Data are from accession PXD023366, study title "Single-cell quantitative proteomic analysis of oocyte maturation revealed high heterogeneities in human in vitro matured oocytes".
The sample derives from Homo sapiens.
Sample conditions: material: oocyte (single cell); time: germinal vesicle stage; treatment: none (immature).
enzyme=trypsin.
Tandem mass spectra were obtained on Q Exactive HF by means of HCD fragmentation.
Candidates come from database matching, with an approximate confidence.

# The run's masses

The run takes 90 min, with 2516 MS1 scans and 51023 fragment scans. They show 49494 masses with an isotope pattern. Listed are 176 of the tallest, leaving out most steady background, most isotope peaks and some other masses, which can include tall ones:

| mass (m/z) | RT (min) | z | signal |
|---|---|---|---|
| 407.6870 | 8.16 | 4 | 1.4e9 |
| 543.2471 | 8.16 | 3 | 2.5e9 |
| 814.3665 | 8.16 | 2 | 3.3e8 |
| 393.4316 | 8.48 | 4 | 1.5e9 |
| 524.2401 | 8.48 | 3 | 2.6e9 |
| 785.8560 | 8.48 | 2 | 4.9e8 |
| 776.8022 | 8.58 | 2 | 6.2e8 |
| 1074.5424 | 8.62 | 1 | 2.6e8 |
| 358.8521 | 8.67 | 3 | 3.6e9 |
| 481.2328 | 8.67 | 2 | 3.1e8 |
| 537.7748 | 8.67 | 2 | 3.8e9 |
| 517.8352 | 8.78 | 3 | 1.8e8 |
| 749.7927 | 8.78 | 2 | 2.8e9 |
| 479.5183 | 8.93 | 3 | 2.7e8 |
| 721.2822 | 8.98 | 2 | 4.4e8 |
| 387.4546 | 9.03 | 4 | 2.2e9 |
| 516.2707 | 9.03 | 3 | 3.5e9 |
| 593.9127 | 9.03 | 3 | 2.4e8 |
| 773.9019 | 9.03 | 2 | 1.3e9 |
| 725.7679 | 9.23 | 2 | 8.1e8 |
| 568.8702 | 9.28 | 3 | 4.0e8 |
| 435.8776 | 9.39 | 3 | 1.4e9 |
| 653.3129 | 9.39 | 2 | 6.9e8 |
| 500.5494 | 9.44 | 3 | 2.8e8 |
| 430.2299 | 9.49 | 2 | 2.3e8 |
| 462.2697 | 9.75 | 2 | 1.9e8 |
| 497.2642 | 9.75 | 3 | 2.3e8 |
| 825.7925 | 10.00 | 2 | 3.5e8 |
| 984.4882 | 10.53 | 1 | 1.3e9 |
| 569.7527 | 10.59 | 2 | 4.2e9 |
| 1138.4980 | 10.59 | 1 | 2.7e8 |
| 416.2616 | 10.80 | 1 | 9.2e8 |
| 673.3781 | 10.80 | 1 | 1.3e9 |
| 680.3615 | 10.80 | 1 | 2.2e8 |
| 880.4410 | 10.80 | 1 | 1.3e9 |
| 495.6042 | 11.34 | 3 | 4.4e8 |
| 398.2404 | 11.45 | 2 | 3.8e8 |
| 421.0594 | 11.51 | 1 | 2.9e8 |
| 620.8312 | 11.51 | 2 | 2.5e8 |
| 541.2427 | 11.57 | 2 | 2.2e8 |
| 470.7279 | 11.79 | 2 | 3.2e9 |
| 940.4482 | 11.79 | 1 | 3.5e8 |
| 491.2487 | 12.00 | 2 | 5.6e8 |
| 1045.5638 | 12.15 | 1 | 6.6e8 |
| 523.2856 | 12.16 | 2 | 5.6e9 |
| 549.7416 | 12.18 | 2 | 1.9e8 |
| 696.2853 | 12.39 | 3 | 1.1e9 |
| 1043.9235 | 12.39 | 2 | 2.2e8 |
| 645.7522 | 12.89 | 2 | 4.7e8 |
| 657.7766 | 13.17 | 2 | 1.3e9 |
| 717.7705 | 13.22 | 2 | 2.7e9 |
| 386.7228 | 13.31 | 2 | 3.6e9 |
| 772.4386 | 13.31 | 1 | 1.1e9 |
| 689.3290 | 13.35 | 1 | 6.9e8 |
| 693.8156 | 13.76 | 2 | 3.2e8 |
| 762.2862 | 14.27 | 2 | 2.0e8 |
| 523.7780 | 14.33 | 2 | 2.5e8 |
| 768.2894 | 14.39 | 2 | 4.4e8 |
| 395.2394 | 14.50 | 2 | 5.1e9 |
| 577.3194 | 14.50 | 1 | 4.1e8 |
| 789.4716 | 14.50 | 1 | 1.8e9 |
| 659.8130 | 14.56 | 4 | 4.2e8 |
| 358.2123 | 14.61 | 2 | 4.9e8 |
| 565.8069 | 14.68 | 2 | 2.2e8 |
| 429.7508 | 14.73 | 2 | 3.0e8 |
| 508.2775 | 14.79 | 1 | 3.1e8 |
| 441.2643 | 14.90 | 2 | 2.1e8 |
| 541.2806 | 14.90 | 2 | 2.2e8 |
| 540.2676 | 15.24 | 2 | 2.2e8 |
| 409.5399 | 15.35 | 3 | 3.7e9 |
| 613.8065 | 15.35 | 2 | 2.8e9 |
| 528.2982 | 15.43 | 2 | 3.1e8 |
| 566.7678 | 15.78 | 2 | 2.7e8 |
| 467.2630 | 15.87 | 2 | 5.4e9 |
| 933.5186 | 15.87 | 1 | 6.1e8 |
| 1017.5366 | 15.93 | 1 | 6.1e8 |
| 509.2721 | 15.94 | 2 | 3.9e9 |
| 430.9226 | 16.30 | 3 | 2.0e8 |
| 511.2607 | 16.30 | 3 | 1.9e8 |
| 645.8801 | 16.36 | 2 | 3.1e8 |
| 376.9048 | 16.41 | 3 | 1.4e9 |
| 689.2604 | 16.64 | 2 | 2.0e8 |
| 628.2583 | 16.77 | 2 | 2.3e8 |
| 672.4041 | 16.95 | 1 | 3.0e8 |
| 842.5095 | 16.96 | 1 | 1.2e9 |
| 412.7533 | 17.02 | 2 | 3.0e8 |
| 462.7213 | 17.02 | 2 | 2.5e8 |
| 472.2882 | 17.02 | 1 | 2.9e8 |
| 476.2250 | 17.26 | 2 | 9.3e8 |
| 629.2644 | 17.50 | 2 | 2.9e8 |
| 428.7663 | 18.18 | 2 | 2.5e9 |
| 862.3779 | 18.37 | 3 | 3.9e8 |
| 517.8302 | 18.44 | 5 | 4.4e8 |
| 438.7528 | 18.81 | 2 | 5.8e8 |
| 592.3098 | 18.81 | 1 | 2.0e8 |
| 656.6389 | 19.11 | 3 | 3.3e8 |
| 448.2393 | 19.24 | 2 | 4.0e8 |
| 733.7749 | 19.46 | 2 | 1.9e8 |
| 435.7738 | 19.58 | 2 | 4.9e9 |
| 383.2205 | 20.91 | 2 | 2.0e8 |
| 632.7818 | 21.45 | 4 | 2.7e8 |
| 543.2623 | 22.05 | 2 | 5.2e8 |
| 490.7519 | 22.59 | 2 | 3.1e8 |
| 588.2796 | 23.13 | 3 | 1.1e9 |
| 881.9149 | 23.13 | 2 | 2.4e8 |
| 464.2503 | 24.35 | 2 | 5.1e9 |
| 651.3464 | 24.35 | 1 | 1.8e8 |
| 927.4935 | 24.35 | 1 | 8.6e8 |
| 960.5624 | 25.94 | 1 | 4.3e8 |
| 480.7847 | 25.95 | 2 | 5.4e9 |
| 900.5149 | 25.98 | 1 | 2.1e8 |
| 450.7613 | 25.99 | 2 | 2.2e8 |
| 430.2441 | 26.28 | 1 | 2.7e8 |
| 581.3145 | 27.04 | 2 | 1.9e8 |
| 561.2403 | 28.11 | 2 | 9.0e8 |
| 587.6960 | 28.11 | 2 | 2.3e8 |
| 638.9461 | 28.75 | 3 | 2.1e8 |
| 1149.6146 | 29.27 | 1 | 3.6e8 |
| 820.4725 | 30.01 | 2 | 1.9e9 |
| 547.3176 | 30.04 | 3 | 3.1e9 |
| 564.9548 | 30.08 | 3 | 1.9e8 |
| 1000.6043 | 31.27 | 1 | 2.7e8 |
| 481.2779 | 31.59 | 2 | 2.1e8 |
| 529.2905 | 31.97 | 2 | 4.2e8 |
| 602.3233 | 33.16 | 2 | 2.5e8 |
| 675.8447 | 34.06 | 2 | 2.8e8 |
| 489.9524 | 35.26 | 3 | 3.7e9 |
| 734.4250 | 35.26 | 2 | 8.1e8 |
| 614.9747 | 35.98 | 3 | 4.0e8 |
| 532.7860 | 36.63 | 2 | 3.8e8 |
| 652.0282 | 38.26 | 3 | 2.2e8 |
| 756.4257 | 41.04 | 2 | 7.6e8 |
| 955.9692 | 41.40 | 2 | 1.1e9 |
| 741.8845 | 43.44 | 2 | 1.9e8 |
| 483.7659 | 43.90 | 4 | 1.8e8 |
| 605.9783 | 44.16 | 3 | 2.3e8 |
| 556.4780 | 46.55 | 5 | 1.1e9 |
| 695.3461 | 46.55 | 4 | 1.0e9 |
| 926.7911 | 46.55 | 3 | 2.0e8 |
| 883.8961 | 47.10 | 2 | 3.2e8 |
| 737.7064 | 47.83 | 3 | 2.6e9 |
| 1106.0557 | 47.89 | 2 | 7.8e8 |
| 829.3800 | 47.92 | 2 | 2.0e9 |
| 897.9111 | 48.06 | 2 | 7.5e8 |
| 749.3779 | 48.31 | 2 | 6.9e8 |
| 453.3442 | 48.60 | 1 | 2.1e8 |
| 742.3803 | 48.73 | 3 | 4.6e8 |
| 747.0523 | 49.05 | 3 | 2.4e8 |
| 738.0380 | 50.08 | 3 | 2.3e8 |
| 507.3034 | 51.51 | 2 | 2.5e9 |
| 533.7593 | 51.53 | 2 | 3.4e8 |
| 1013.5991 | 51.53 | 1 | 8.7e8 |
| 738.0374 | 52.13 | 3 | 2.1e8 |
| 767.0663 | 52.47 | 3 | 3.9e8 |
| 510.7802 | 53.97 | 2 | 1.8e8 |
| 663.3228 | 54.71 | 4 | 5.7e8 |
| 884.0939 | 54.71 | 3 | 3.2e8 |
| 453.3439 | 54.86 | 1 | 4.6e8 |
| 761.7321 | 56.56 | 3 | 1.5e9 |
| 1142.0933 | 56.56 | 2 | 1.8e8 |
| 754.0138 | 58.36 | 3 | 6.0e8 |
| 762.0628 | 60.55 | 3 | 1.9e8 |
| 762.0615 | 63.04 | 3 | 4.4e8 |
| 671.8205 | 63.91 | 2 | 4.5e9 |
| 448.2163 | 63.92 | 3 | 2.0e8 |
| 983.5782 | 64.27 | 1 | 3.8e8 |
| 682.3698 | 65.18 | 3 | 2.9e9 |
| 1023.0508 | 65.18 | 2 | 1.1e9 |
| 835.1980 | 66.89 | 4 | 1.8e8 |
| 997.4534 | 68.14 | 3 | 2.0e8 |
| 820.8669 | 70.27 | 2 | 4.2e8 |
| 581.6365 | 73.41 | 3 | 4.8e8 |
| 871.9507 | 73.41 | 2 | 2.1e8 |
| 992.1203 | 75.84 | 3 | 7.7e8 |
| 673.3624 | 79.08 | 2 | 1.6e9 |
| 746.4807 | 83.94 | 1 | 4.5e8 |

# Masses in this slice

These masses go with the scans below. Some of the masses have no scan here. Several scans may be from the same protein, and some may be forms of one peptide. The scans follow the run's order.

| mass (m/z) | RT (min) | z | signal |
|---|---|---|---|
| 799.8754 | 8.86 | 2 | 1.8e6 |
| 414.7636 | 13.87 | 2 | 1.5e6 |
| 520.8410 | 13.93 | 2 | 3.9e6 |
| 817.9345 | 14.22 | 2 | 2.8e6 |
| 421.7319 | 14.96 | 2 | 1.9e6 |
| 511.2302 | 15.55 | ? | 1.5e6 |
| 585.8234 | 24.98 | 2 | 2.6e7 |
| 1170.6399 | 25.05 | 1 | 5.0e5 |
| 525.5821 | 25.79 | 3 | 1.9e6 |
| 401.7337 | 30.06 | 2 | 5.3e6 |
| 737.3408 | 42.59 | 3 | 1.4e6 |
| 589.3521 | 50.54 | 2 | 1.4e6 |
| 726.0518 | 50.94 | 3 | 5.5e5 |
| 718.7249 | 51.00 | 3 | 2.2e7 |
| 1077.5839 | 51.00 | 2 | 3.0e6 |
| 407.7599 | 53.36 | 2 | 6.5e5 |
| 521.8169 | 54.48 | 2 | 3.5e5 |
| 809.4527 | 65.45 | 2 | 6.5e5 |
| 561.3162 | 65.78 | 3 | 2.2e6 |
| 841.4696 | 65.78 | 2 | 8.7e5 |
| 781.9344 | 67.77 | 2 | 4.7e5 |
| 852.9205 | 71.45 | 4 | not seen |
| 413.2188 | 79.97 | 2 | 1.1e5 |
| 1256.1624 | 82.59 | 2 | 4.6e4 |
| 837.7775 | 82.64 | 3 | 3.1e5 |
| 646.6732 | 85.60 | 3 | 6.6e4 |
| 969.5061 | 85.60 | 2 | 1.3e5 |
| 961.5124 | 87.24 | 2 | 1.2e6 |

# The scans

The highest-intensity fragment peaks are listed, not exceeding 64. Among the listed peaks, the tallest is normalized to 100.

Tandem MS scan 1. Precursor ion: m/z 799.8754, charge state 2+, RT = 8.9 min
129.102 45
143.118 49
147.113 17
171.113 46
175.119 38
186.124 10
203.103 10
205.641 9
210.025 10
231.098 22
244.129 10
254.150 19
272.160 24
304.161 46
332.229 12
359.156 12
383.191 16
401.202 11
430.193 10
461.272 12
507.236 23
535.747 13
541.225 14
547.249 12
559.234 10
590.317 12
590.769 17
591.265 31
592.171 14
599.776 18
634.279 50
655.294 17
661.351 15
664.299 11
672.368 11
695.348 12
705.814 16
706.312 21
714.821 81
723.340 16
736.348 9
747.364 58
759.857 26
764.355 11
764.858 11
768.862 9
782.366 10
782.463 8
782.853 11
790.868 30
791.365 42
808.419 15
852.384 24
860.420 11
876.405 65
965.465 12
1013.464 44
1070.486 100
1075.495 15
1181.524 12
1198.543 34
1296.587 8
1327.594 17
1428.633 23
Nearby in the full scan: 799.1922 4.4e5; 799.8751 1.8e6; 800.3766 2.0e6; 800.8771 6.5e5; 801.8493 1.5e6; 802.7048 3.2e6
Annotation: 143.118 (a2); 171.113 (b2); 175.119 (y1); 203.103 (int(TE-CO)); 231.098 (int(TE)); 254.150 (b3-H2O); 272.160 (b3); 304.161 (y2); 359.156 (int(TEQ)); 383.191 (b4-H2O); 401.202 (b4); 430.193 (y7-NH3 2+); 507.236 (y8 2+); 535.747 (y9 2+); 547.249 (y4); 590.769 (y10-H2O 2+); 591.265 (y10-NH3 2+); 599.776 (y10 2+); 634.279 (y5); 655.294 (y11-H2O 2+); 664.299 (y11 2+); 695.348 (a7); 705.814 (y12-H2O 2+); 706.312 (b7-NH3); 714.821 (y12 2+); 723.340 (b7); 747.364 (y6); 764.355 (y13 2+); 764.858 (y13 2+ M+1); 790.868 (precursor-H2O 2+); 791.365 (precursor-NH3 2+); 852.384 (b8); 876.405 (y7); 965.465 (b9); 1013.464 (y8); 1070.486 (y9); 1181.524 (y10-NH3); 1198.543 (y10); 1327.594 (y11); 1428.633 (y12)
Shortlist:
* AVTEQGHELSNEER (firm)
Source protein: 14-3-3 protein beta/alpha (YWHAB, P31946)

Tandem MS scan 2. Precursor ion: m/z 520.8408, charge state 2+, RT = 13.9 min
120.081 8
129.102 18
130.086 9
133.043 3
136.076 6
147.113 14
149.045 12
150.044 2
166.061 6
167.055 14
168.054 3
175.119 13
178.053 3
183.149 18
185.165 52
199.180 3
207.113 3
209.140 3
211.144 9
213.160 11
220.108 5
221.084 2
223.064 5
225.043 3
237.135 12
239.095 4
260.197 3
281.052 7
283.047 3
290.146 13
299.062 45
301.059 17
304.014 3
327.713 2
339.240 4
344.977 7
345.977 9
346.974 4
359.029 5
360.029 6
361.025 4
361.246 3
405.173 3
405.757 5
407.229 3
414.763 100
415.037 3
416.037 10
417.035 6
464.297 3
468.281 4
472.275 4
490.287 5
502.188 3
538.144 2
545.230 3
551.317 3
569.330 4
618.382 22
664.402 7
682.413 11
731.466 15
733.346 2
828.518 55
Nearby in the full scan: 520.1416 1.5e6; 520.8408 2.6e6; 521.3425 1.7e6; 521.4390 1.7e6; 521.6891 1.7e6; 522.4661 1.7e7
Annotation: 129.102 (y1-H2O); 130.086 (y1-NH3); 147.113 (y1); 183.149 (int(PL-CO)); 185.165 (a2); 211.144 (int(PL)); 213.160 (b2); 237.135 (y4-NH3 2+); 260.197 (y2); 339.240 (int(PLK)); 361.246 (y3); 405.757 (y7-H2O 2+); 414.763 (y7 2+); 464.297 (y8 2+); 468.281 (int(PLKE)); 472.275 (y4-H2O); 490.287 (y4); 569.330 (int(PLKET)); 618.382 (y5); 682.413 (int(PLKETI)); 731.466 (y6); 828.518 (y7)
Shortlist:
* LVPLKETIK (firm)
Source protein: ATP synthase F(1) complex subunit beta, mitochondrial (ATP5F1B, P06576)

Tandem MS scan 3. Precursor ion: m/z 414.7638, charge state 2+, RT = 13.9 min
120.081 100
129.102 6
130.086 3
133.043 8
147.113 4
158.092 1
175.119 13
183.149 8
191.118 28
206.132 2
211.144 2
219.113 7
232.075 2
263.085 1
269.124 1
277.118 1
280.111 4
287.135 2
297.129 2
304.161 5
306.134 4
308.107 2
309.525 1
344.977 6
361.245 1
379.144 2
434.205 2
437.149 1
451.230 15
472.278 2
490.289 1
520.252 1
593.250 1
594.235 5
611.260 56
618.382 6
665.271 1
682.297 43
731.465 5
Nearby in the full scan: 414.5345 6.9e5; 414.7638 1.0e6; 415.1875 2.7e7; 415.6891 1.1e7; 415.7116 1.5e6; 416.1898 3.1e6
Compared with scan 2, this peptide measures about 212.15 Da lighter. Recurring here: that scan's y1, y3, y4, y5 and y6.
Annotation: 129.102 (y1-H2O); 130.086 (y1-NH3); 147.113 (y1); 183.149 (a2); 211.144 (b2); 361.245 (y3); 472.278 (y4-H2O); 490.289 (y4); 618.382 (y5); 731.465 (y6)
Shortlist:
* PLKETIK (good)
Source protein: ATP synthase F(1) complex subunit beta, mitochondrial (ATP5F1B, P06576)

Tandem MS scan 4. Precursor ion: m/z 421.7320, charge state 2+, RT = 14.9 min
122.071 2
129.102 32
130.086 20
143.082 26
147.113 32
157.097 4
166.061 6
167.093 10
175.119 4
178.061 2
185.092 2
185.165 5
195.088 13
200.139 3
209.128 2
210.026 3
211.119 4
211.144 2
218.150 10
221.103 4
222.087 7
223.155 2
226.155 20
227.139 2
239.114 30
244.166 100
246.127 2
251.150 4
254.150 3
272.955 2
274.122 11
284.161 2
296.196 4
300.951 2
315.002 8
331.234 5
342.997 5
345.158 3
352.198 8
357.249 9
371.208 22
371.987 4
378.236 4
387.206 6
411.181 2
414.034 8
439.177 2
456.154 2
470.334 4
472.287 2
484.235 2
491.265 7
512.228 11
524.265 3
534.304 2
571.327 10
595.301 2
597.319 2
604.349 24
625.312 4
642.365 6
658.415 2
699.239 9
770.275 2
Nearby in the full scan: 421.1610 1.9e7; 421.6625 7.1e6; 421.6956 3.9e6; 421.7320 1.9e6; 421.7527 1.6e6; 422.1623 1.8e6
Annotation: 129.102 (y1-H2O); 130.086 (y1-NH3); 147.113 (y1); 200.139 (y2-H2O); 211.119 (a2); 218.150 (y2); 221.103 (b2-H2O); 239.114 (b2); 331.234 (y3); 345.158 (int(C(+57.02)LA)); 352.198 (b3); 371.208 (y6 2+); 387.206 (int(LC(+57.02)L)); 411.181 (int(HLC(+57.02))); 484.235 (a4); 491.265 (y4); 512.228 (b4); 524.265 (int(HLC(+57.02)L)); 597.319 (a5); 604.349 (y5); 625.312 (b5)
Shortlist:
* THLC(+57.02)LAK (firm)
Source protein: NACHT, LRR and PYD domains-containing protein 2 (NLRP2, Q9NX02) (or a close relative)

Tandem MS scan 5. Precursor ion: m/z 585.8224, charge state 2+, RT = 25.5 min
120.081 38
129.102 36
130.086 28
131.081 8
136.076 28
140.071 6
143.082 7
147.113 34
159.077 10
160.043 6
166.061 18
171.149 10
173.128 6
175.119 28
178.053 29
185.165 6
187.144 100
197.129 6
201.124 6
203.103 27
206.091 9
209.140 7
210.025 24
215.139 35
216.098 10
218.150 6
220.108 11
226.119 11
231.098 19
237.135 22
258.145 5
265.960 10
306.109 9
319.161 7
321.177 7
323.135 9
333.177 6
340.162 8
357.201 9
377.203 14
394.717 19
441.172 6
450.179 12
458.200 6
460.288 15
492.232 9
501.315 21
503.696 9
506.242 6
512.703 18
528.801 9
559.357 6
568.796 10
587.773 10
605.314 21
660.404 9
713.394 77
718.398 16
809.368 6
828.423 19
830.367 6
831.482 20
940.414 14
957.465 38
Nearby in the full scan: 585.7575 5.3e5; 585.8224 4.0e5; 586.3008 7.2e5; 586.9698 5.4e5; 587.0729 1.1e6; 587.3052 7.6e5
Annotation: 129.102 (y1-H2O); 130.086 (y1-NH3); 147.113 (y1); 258.145 (y2-H2O); 323.135 (b3-NH3); 340.162 (b3); 377.203 (y3); 492.232 (y4); 528.801 (y9 2+); 605.314 (y5); 718.398 (y6); 831.482 (y7)
Shortlist:
* NPQLIIDTEK (firm)
Source protein: NACHT, LRR and PYD domains-containing protein 2 (NLRP2, Q9NX02)
Probable second peptide in the scan: TLEDPDLNVR/2 at m/z 586.30, with 175.119 (y1); 215.139 (b2); 501.315 (y4); 713.394 (y6); 828.423 (y7); 957.465 (y8)

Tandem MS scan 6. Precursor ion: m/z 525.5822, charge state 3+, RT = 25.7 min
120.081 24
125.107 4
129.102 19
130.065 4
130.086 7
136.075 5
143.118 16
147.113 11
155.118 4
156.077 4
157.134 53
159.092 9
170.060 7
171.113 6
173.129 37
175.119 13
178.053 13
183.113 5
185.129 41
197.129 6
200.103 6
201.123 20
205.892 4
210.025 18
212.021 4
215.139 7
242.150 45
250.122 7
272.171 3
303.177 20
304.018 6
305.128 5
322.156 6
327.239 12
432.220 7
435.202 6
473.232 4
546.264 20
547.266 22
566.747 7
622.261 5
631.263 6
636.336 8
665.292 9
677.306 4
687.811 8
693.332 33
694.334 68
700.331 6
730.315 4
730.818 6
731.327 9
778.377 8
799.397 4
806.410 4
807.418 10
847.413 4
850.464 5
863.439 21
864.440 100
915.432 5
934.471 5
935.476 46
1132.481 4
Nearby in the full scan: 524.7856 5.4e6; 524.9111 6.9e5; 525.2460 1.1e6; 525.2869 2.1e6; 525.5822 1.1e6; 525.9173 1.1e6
Annotation: 129.102 (y1-H2O); 130.086 (y1-NH3); 147.113 (y1); 173.129 (a2); 183.113 (b2-H2O); 201.123 (b2); 250.122 (y2); 435.202 (y4); 566.747 (y10 2+); 622.261 (y11-H2O 2+); 631.263 (y11 2+); 665.292 (y6); 687.811 (y12 2+); 731.327 (y13 2+); 778.377 (y7); 915.432 (y8); 1132.481 (y10)
Shortlist:
* LSLENCHLTEANCK (firm)
Source protein: NACHT, LRR and PYD domains-containing protein 2 (NLRP2, Q9NX02)

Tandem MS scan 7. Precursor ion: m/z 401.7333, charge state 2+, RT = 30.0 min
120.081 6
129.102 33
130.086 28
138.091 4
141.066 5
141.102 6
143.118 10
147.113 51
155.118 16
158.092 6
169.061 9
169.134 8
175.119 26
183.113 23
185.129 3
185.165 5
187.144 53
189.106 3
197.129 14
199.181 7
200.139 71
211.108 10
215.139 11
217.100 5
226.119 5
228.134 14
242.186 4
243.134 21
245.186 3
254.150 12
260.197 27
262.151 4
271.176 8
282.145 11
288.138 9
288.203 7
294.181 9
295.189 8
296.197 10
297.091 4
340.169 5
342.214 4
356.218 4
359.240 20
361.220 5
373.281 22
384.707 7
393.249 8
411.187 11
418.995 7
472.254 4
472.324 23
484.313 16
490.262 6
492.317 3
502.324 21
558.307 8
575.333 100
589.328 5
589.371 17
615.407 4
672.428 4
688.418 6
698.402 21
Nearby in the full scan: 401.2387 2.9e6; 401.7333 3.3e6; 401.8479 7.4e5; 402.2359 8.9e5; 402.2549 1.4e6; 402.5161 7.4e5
Annotation: 158.092 (y1-NH3); 175.119 (y1); 200.139 (a2); 211.108 (b2-NH3); 228.134 (b2); 271.176 (y2-NH3); 288.138 (int(CLA)); 288.203 (y2); 342.214 (y3-NH3); 359.240 (y3); 472.324 (y4); 558.307 (y5-NH3); 575.333 (y5); 688.418 (y6)
Shortlist:
* NLCLALR (firm)
Source protein: NACHT, LRR and PYD domains-containing protein 2 (NLRP2, Q9NX02)

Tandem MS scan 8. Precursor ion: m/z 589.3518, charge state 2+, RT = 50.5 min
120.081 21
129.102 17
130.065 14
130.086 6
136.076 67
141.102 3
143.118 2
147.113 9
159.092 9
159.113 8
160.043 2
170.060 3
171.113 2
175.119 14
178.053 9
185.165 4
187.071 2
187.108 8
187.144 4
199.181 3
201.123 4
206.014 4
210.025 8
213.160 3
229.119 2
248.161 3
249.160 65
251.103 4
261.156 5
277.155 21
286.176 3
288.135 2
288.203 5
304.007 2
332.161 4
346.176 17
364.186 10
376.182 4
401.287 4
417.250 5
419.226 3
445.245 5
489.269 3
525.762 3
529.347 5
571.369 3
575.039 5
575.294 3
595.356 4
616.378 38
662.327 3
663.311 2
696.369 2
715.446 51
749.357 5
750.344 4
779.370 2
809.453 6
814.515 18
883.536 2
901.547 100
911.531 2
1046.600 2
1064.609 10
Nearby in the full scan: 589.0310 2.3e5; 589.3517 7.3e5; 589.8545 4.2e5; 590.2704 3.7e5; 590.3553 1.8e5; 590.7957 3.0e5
Annotation: 136.076 (Imm-Y); 159.113 (int(SV-CO)); 175.119 (y1); 187.108 (int(SV)); 249.160 (a2); 251.103 (int(YS)); 277.155 (b2); 286.176 (int(SVV)); 288.203 (y2); 346.176 (b3-H2O); 364.186 (b3); 401.287 (y3); 445.245 (b4-H2O); 529.347 (y4); 616.378 (y5); 715.446 (y6); 814.515 (y7); 883.536 (y8-H2O); 901.547 (y8); 1046.600 (y9-H2O); 1064.609 (y9)
Shortlist:
* LYSVVSQLIR (firm)
Source protein: Ubiquitin carboxyl-terminal hydrolase 9X (USP9X, Q93008) (or a close relative)

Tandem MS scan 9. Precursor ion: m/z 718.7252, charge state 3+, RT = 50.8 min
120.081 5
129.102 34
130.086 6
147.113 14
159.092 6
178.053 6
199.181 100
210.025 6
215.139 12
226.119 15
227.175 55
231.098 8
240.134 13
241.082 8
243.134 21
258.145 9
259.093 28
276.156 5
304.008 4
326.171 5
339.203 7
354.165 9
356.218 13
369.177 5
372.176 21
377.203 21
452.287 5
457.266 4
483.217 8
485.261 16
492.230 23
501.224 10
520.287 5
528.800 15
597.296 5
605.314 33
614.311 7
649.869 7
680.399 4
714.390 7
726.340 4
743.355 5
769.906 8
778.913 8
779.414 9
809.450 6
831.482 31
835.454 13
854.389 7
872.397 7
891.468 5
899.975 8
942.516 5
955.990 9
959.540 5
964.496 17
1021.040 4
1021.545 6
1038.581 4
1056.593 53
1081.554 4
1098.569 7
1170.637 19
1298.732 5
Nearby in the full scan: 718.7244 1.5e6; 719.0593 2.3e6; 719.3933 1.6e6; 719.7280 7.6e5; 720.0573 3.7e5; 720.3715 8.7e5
Relative to scan 5, the neutral mass is about 983.52 Da heavier. Shared peaks include scan 5's y1, y3, y4, y5, y7 and y9 2+.
Annotation: 129.102 (y1-H2O); 130.086 (y1-NH3); 147.113 (y1); 199.181 (a2); 215.139 (int(LE-CO)); 226.119 (int(PQ)); 227.175 (b2); 231.098 (int(TE)); 241.082 (int(EE-H2O)); 243.134 (int(LE)); 258.145 (y2-H2O); 259.093 (int(EE)); 276.156 (y2); 339.203 (int(PQL)); 354.165 (int(LEE-H2O)); 356.218 (b3); 372.176 (int(LEE)); 377.203 (y3); 452.287 (int(PQLI)); 457.266 (a4); 485.261 (b4); 492.230 (y4); 520.287 (y9-NH3 2+); 528.800 (y9 2+); 605.314 (y5); 649.869 (y11 2+); 680.399 (int(PQLIID)); 714.390 (y12 2+); 769.906 (y13-H2O 2+); 778.913 (y13 2+); 779.414 (y13 2+ M+1); 831.482 (y7); 835.454 (y14 2+); 891.468 (y15-NH3 2+); 899.975 (y15 2+); 942.516 (y8-NH3); 955.990 (y16-NH3 2+); 959.540 (y8); 964.496 (y16 2+); 1021.040 (y17 2+); 1021.545 (y17 2+ M+1); 1038.581 (y9-H2O); 1056.593 (y9); 1098.569 (b9); 1170.637 (y10); 1298.732 (y11)
Shortlist:
* LLEEIEEKNPQLIIDTEK (firm)
Source protein: NACHT, LRR and PYD domains-containing protein 2 (NLRP2, Q9NX02)

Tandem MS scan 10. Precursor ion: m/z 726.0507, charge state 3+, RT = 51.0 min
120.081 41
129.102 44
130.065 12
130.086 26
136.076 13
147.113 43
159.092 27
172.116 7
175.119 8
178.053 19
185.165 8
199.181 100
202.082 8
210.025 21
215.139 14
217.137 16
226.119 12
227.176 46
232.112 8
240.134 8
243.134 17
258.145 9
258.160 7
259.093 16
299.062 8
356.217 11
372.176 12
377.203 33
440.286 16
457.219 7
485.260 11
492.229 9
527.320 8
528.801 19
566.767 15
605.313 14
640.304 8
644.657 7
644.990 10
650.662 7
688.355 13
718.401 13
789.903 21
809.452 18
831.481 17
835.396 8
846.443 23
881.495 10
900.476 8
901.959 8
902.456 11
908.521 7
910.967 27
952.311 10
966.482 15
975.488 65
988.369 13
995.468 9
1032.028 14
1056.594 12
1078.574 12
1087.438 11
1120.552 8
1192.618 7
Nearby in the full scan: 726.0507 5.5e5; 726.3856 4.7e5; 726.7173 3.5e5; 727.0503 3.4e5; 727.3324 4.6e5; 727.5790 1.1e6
Compared with scan 9, this peptide measures about 21.98 Da heavier. The peaks in common include that scan's b4, y1, y3, y4, y5, y7, y9 and y9 2+. Moved by the same mass, divided by the ion's charge: scan 9's b9 to 1120.552, y13 2+ to 789.903, y14 2+ to 846.443, y15 2+ to 910.967, y16 2+ to 975.488.
Annotation: 129.102 (y1-H2O); 130.086 (y1-NH3); 147.113 (y1); 199.181 (a2); 215.139 (int(LE-CO)); 226.119 (int(PQ)); 227.176 (b2); 243.134 (int(LE)); 258.145 (y2-H2O); 259.093 (int(EE)); 356.217 (b3); 372.176 (int(LEE)); 377.203 (y3); 485.260 (b4); 492.229 (y4); 528.801 (y9 2+); 605.313 (y5); 650.662 (y16 3+); 688.355 (y17 3+); 718.401 (y6); 789.903 (y13 2+); 831.481 (y7); 846.443 (y14 2+); 900.476 (b15 2+); 901.959 (y15-H2O 2+); 902.456 (y15-NH3 2+); 910.967 (y15 2+); 966.482 (y16-H2O 2+); 975.488 (y16 2+); 1032.028 (y17 2+); 1056.594 (y9); 1120.552 (b9)
Shortlist:
* LLEEIEEKNPQLIIDTEK + a sodium ion in place of a proton (+21.982 Da) (site open) (good)
Source protein: NACHT, LRR and PYD domains-containing protein 2 (NLRP2, Q9NX02)

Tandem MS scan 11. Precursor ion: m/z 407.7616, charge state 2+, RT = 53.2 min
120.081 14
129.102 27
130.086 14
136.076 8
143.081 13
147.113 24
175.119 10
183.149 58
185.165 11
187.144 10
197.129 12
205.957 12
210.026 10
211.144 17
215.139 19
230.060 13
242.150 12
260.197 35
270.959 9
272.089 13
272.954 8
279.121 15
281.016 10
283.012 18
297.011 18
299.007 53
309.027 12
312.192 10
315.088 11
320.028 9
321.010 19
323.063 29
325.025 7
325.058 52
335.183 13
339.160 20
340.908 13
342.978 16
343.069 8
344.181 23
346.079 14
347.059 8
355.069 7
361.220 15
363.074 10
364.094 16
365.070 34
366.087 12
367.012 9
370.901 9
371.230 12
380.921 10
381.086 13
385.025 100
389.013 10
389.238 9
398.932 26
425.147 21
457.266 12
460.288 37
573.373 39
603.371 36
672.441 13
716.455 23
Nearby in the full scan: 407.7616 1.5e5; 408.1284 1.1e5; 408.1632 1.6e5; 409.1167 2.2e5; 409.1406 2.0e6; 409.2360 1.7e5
Annotation: 143.081 (b2); 175.119 (y1); 242.150 (b3); 361.220 (y3); 460.288 (y4); 573.373 (y5); 672.441 (y6)
Shortlist:
* AAVLVVSR (fair)
Source protein: NACHT, LRR and PYD domains-containing protein 2 (NLRP2, Q9NX02), if the peptide is right

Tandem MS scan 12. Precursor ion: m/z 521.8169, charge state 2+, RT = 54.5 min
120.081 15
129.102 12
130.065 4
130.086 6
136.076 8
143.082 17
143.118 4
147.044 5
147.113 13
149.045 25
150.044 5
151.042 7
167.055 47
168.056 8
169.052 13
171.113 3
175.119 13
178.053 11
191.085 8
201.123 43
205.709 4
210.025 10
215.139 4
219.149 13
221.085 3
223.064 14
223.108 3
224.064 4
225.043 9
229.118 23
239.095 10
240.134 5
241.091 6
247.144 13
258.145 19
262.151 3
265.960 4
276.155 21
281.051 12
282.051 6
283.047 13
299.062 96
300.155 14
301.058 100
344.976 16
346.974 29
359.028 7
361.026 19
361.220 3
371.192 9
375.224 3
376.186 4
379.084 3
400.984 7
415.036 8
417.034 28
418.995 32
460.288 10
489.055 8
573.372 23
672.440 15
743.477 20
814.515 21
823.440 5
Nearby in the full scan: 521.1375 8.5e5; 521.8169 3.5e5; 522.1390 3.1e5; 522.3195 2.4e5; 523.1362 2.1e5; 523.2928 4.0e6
Annotation: 175.119 (y1); 201.123 (a2); 229.118 (b2); 262.151 (y2); 300.155 (b3); 361.220 (y3); 371.192 (b4); 460.288 (y4); 573.372 (y5); 672.440 (y6); 743.477 (y7); 814.515 (y8)
Shortlist:
* DLAAVLVVSR (firm)
Source protein: NACHT, LRR and PYD domains-containing protein 2 (NLRP2, Q9NX02)

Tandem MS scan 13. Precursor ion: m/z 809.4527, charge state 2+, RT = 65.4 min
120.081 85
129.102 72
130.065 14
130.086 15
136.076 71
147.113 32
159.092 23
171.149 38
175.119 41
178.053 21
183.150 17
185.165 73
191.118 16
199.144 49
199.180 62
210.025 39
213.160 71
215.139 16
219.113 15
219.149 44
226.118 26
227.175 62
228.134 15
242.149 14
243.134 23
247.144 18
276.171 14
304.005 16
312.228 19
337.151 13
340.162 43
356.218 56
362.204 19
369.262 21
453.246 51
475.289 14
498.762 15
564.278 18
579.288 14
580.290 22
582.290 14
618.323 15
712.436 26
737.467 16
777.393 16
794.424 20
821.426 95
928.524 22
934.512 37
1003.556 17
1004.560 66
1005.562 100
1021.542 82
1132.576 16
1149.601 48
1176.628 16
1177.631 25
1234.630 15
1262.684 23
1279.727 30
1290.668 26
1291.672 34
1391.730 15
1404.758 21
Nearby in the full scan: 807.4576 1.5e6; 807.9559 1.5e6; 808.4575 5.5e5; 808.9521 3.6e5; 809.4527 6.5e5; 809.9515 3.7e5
Annotation: 120.081 (Imm-F); 175.119 (y1); 199.180 (a2); 227.175 (b2); 356.218 (b3); 821.426 (y7); 934.512 (y8); 1021.542 (y9); 1132.576 (y10-NH3); 1149.601 (y10); 1262.684 (y11); 1391.730 (y12)
Shortlist:
* LLELQSIGTNNFLR (firm)
Source protein: Mitochondrial proton/calcium exchanger protein (LETM1, O95202)

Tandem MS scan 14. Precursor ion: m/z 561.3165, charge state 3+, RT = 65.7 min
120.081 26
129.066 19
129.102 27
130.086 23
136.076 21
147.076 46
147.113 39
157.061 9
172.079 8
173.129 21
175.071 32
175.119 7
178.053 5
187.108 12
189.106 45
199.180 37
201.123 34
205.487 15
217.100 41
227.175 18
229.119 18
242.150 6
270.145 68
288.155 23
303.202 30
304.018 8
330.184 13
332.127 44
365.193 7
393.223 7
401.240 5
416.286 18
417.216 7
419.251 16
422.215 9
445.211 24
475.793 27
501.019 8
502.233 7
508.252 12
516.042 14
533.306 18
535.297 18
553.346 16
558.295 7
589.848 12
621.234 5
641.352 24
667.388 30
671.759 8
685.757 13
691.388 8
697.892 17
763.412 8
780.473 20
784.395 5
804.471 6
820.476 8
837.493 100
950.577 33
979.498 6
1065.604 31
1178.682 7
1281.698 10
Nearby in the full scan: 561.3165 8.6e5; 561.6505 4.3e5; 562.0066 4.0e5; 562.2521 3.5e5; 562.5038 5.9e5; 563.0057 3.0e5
Annotation: 129.102 (y1-H2O); 130.086 (y1-NH3); 147.076 (a2); 147.113 (y1); 157.061 (b2-H2O); 173.129 (int(SL-CO)); 175.071 (b2); 189.106 (int(LC-CO)); 199.180 (int(LL-CO)); 201.123 (int(SL)); 217.100 (int(LC)); 227.175 (int(LL)); 229.119 (int(LD)); 270.145 (b3-H2O); 288.155 (b3); 303.202 (y3); 330.184 (int(LLC)); 332.127 (int(CLD)); 365.193 (int(LNH)); 401.240 (b4); 416.286 (y4); 417.216 (int(SLLC)); 419.251 (y8 2+); 422.215 (int(GLNH)); 445.211 (int(LCLD)); 475.793 (y9 2+); 533.306 (y10 2+); 553.346 (y5); 589.848 (y11 2+); 641.352 (y12 2+); 667.388 (y6); 697.892 (y13 2+); 780.473 (y7); 837.493 (y8); 950.577 (y9); 1065.604 (y10); 1178.682 (y11); 1281.698 (y12)
Shortlist:
* SSLLCLDLGLNHIGVK (firm)
Source protein: NACHT, LRR and PYD domains-containing protein 2 (NLRP2, Q9NX02)

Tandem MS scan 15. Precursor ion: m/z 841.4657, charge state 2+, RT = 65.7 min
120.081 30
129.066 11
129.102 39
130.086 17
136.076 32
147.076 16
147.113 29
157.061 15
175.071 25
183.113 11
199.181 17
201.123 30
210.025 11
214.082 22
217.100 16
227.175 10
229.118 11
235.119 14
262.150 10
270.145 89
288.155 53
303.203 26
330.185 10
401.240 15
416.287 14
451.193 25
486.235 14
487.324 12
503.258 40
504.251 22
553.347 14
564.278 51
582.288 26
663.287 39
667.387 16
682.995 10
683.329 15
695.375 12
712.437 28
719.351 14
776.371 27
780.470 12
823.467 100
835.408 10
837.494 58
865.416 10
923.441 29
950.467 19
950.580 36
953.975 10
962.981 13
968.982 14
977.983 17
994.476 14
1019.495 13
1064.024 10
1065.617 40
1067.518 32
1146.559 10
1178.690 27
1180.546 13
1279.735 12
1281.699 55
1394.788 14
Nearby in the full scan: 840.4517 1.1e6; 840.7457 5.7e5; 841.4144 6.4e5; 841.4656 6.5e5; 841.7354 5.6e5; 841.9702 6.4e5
The same neutral mass as scan 14, at another charge and at about the same time. Shared peaks include that scan's y4, y5, y6, y7, y8, y9, y11 and y12.
Annotation: 129.102 (y1-H2O); 130.086 (y1-NH3); 147.076 (a2); 147.113 (y1); 157.061 (b2-H2O); 175.071 (b2); 183.113 (int(SL-H2O)); 199.181 (int(LL-CO)); 201.123 (int(SL)); 217.100 (int(LC)); 227.175 (int(LL)); 229.118 (int(LD)); 270.145 (b3-H2O); 288.155 (b3); 303.203 (y3); 330.185 (int(LLC)); 401.240 (b4); 416.287 (y4); 486.235 (b5-H2O); 504.251 (b5); 553.347 (y5); 667.387 (y6); 780.470 (y7); 837.494 (y8); 950.580 (y9); 1178.690 (y11); 1281.699 (y12); 1394.788 (y13)
Shortlist:
* SSLLCLDLGLNHIGVK (firm)
Source protein: NACHT, LRR and PYD domains-containing protein 2 (NLRP2, Q9NX02)

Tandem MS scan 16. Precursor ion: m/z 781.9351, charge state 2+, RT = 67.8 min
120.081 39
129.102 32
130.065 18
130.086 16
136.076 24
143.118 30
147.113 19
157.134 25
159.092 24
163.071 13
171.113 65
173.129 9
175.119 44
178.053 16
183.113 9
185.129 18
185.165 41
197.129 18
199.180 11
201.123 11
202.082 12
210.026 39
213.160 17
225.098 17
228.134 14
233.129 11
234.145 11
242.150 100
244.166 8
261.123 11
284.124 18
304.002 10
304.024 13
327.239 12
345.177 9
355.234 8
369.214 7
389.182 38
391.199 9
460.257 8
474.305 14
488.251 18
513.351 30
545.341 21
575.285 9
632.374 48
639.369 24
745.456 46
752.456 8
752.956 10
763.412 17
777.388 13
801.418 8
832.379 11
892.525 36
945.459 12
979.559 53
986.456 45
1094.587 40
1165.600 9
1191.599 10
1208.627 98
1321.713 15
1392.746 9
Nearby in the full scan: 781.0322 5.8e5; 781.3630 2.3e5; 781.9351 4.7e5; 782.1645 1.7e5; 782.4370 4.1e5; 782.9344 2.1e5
Annotation: 120.081 (Imm-F); 143.118 (a2); 157.134 (int(LA-CO)); 171.113 (b2); 173.129 (int(LS-CO)); 175.119 (y1); 183.113 (int(LS-H2O)); 185.129 (int(LA)); 185.165 (int(LV-CO)); 201.123 (int(LS)); 213.160 (int(LV)); 228.134 (int(IN)); 242.150 (b3); 327.239 (a4); 355.234 (b4); 474.305 (y4); 545.341 (y5); 632.374 (y6); 745.456 (y7); 892.525 (y8); 979.559 (y9); 1094.587 (y10); 1191.599 (y11-NH3); 1208.627 (y11); 1321.713 (y12); 1392.746 (y13)
Shortlist:
* GLAINDSFLSASLVR (firm)
Source protein: NACHT, LRR and PYD domains-containing protein 2 (NLRP2, Q9NX02)

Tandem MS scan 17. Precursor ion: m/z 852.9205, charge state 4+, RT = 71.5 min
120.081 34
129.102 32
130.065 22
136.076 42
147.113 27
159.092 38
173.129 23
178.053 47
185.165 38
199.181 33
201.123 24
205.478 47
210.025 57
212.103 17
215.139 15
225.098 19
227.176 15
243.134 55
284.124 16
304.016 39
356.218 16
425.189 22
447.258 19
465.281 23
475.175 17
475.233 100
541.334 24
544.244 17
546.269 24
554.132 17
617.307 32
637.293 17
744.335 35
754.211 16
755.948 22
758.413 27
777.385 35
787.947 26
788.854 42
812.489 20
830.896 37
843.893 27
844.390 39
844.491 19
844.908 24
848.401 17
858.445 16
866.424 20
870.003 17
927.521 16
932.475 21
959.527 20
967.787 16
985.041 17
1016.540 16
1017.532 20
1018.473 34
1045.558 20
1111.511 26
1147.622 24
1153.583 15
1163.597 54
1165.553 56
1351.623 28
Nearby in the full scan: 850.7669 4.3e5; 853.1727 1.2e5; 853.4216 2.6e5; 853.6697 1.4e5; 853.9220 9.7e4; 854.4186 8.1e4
Annotation: no assignments
Shortlist: none found

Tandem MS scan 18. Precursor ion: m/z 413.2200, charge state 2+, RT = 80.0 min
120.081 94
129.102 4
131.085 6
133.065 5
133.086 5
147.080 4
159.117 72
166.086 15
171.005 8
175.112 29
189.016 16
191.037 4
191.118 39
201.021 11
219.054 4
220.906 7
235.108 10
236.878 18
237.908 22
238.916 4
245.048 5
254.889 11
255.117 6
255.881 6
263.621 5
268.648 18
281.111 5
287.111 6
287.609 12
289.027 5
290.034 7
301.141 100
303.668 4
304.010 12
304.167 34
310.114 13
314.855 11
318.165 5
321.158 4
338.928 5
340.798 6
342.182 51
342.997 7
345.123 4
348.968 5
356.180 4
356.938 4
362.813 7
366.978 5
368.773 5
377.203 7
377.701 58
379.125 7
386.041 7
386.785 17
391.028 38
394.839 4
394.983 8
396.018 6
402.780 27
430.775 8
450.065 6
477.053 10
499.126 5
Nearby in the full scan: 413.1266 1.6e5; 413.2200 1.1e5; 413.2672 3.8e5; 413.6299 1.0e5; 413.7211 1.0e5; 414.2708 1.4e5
Annotation: no assignments
Shortlist: no peptide assigned

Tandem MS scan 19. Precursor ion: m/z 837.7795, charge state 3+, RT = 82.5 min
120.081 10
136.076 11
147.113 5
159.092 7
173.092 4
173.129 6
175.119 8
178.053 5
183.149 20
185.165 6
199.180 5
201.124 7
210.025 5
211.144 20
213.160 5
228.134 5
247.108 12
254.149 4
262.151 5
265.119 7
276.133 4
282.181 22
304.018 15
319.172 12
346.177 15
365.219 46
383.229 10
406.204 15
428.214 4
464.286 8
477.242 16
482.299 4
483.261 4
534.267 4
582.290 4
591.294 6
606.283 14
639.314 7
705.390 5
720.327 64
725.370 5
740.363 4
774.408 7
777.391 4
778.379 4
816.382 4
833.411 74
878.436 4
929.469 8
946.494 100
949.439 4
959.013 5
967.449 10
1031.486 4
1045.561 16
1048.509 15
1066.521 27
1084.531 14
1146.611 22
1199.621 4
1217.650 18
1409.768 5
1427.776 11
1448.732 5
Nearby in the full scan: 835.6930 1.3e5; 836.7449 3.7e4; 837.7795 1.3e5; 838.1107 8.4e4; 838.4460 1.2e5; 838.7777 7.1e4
Annotation: 120.081 (Imm-F); 136.076 (Imm-Y); 173.092 (int(AT)); 173.129 (int(TV-CO)); 175.119 (y1); 183.149 (int(PI-CO)); 185.165 (int(VI-CO)); 201.124 (int(TV)); 211.144 (int(PI)); 213.160 (int(VI)); 228.134 (int(IN)); 247.108 (b2-H2O); 262.151 (y2); 265.119 (b2); 276.133 (int(FQ)); 282.181 (int(PIA)); 319.172 (y3); 346.177 (b3-H2O); 383.229 (int(PIAT)); 406.204 (y4); 428.214 (int(INEA)); 477.242 (y5); 482.299 (int(PIATV)); 606.283 (y6); 639.314 (b5); 705.390 (y14-H2O 2+); 720.327 (y7); 740.363 (b6); 816.382 (y8-NH3); 833.411 (y8); 929.469 (y9-NH3); 946.494 (y9); 967.449 (b9-H2O); 1045.561 (y10); 1066.521 (b10-H2O); 1084.531 (b10); 1146.611 (y11); 1217.650 (y12); 1409.768 (y14-H2O); 1427.776 (y14); 1448.732 (b14-H2O)
Shortlist:
* YTVFQTTGSVPIATVIINEASGSR (firm)
Source protein: Isoform A of Ketohexokinase (KHK, P50053-2)

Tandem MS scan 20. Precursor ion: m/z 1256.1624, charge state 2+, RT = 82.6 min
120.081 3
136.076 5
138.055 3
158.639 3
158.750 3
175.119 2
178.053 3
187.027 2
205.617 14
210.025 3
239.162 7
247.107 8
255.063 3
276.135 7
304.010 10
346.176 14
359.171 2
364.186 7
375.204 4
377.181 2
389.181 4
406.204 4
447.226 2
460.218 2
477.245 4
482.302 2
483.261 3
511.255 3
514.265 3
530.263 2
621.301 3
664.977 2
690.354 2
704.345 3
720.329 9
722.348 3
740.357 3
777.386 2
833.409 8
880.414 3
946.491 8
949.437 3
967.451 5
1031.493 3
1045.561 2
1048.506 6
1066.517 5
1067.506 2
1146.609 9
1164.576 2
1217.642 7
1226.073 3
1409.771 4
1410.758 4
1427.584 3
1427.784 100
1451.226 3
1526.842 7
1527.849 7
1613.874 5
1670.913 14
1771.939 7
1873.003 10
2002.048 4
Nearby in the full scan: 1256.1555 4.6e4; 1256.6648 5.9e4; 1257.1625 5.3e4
The same neutral mass as scan 19, in a different charge state and at about the same time. Recurring here: that scan's y5, y7, y8, y9, y10, y11, y12 and y14.
Annotation: 120.081 (Imm-F); 136.076 (Imm-Y); 175.119 (y1); 247.107 (b2-H2O); 276.135 (int(FQ)); 346.176 (b3-H2O); 359.171 (int(FQT-H2O)); 364.186 (b3); 375.204 (int(VFQ)); 377.181 (int(FQT)); 389.181 (y4-NH3); 406.204 (y4); 460.218 (y5-NH3); 477.245 (y5); 483.261 (a4); 511.255 (b4); 621.301 (b5-H2O); 720.329 (y7); 722.348 (b6-H2O); 740.357 (b6); 833.409 (y8); 880.414 (b8-H2O); 946.491 (y9); 967.451 (b9-H2O); 1045.561 (y10); 1066.517 (b10-H2O); 1067.506 (b10-NH3); 1146.609 (y11); 1164.576 (b11-NH3); 1217.642 (y12); 1409.771 (y14-H2O); 1410.758 (y14-NH3); 1427.784 (y14); 1526.842 (y15); 1527.849 (y15 M+1); 1613.874 (y16); 1670.913 (y17); 1771.939 (y18); 1873.003 (y19)
Shortlist:
* YTVFQTTGSVPIATVIINEASGSR (firm)
Source protein: Isoform A of Ketohexokinase (KHK, P50053-2)

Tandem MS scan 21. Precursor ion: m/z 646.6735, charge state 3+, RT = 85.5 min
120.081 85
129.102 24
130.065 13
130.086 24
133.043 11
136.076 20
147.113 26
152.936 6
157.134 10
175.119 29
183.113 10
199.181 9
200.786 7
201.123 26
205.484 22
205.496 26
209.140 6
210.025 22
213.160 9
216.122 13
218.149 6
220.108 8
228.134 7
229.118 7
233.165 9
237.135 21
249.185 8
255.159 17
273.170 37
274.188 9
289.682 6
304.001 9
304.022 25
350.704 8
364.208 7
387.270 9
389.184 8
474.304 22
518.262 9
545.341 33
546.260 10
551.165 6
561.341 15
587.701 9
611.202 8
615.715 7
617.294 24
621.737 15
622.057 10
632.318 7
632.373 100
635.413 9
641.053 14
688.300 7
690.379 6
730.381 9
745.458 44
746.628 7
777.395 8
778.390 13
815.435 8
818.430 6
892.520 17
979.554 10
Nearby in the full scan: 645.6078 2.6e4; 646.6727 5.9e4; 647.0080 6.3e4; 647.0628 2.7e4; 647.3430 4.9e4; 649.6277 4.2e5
Against scan 16, this peptide measures about 375.14 Da heavier. The peaks in common include that scan's y1, y4, y5, y6, y7, y8 and y9. Moved by the same mass: scan 16's b2 to 546.260 (b5 here), b3 to 617.294 (b6 here), b4 to 730.381 (b7 here).
Annotation: 120.081 (Imm-F); 175.119 (y1); 201.123 (a2); 213.160 (int(LV)); 228.134 (int(IN)); 229.118 (b2); 274.188 (y2); 387.270 (y3); 389.184 (int(M(+15.99)GLA)); 474.304 (y4); 518.262 (a5); 545.341 (y5); 546.260 (b5); 617.294 (b6); 632.373 (y6); 730.381 (b7); 745.458 (y7); 892.520 (y8); 979.554 (y9)
Shortlist:
* DLM(+15.99)GLAINDSFLSASLVR (firm)
Source protein: NACHT, LRR and PYD domains-containing protein 2 (NLRP2, Q9NX02)

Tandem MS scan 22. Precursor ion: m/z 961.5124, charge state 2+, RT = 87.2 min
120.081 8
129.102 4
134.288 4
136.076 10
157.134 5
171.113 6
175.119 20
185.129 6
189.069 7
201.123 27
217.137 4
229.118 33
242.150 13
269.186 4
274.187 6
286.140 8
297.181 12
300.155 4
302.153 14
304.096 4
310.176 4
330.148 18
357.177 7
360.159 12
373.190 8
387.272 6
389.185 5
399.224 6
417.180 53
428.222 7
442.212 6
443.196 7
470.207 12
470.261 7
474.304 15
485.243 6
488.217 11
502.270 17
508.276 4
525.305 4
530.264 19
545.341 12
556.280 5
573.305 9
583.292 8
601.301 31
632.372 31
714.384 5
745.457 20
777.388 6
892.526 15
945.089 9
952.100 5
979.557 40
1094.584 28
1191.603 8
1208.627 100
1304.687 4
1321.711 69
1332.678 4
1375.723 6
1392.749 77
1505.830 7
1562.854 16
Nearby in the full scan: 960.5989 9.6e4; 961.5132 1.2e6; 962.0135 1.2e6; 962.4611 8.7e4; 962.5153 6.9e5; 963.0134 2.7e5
Against scan 21, this peptide measures about 15.99 Da lighter. The peaks in common include that scan's y2, y3, y4, y5, y6, y7, y8 and y9. Shifted by that mass: scan 21's b5 to 530.264, b6 to 601.301, b7 to 714.384.
Annotation: 120.081 (Imm-F); 157.134 (int(LA-CO)); 171.113 (int(GL)); 175.119 (y1); 185.129 (int(LA)); 189.069 (int(MG)); 201.123 (a2); 229.118 (b2); 242.150 (int(GLA)); 274.187 (y2); 302.153 (int(LMG)); 360.159 (b3); 373.190 (int(MGLA)); 387.272 (y3); 389.185 (a4); 417.180 (b4); 474.304 (y4); 502.270 (a5); 530.264 (b5); 545.341 (y5); 573.305 (a6); 583.292 (b6-H2O); 601.301 (b6); 632.372 (y6); 714.384 (b7); 745.457 (y7); 892.526 (y8); 979.557 (y9); 1094.584 (y10); 1191.603 (y11-NH3); 1208.627 (y11); 1304.687 (y12-NH3); 1321.711 (y12); 1375.723 (y13-NH3); 1392.749 (y13); 1505.830 (y14); 1562.854 (y15)
Shortlist:
* DLMGLAINDSFLSASLVR (firm)
Source protein: NACHT, LRR and PYD domains-containing protein 2 (NLRP2, Q9NX02)

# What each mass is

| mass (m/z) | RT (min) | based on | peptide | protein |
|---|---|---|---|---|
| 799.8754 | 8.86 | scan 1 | AVTEQGHELSNEER | YWHAB |
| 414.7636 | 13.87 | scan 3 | PLKETIK | ATP5F1B |
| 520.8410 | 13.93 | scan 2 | LVPLKETIK | ATP5F1B |
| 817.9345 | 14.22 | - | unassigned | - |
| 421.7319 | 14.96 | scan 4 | THLC(+57.02)LAK | NLRP2 (or a close relative) |
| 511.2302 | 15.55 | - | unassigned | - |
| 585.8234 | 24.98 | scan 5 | NPQLIIDTEK | NLRP2 |
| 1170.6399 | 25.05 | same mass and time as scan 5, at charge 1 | NPQLIIDTEK | NLRP2 |
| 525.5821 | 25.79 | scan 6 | LSLENCHLTEANCK | NLRP2 |
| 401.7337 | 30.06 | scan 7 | NLCLALR | NLRP2 |
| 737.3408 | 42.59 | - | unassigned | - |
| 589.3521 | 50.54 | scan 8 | LYSVVSQLIR | USP9X (or a close relative) |
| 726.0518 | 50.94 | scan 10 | LLEEIEEKNPQLIIDTEK with a sodium ion in place of a proton (+21.982 Da) (unlocalised) | NLRP2 |
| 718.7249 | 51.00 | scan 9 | LLEEIEEKNPQLIIDTEK | NLRP2 |
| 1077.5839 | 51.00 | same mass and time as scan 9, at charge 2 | LLEEIEEKNPQLIIDTEK | NLRP2 |
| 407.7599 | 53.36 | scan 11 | AAVLVVSR (uncertain) | NLRP2, if the peptide is right |
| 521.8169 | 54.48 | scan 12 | DLAAVLVVSR | NLRP2 |
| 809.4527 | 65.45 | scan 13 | LLELQSIGTNNFLR | LETM1 |
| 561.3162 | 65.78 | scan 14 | SSLLCLDLGLNHIGVK | NLRP2 |
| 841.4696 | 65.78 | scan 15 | SSLLCLDLGLNHIGVK | NLRP2 |
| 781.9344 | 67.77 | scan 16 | GLAINDSFLSASLVR | NLRP2 |
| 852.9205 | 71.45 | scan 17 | unassigned | - |
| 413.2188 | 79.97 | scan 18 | unassigned | - |
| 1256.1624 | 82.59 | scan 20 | YTVFQTTGSVPIATVIINEASGSR | KHK |
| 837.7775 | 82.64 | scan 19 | YTVFQTTGSVPIATVIINEASGSR | KHK |
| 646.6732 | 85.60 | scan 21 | DLM(+15.99)GLAINDSFLSASLVR | NLRP2 |
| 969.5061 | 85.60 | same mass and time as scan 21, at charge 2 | DLM(+15.99)GLAINDSFLSASLVR | NLRP2 |
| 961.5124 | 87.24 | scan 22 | DLMGLAINDSFLSASLVR | NLRP2 |

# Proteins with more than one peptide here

- Scans 2 and 3: 2 peptides of ATP synthase F(1) complex subunit beta, mitochondrial (ATP5F1B, P06576). These scans cover residues 481-489 of its 529 residues.
- Scans 4, 5, 6, 7, 9, 10, 12, 14, 15, 16, 21 and 22: 9 peptides of NACHT, LRR and PYD domains-containing protein 2 (NLRP2, Q9NX02). These scans cover residues 700-717, 746-752, 845-868, 871-877, 925-940 and 1030-1047 of its 1062 residues. 1 of the peptides could also come from a close relative. Scan 11 may belong here too.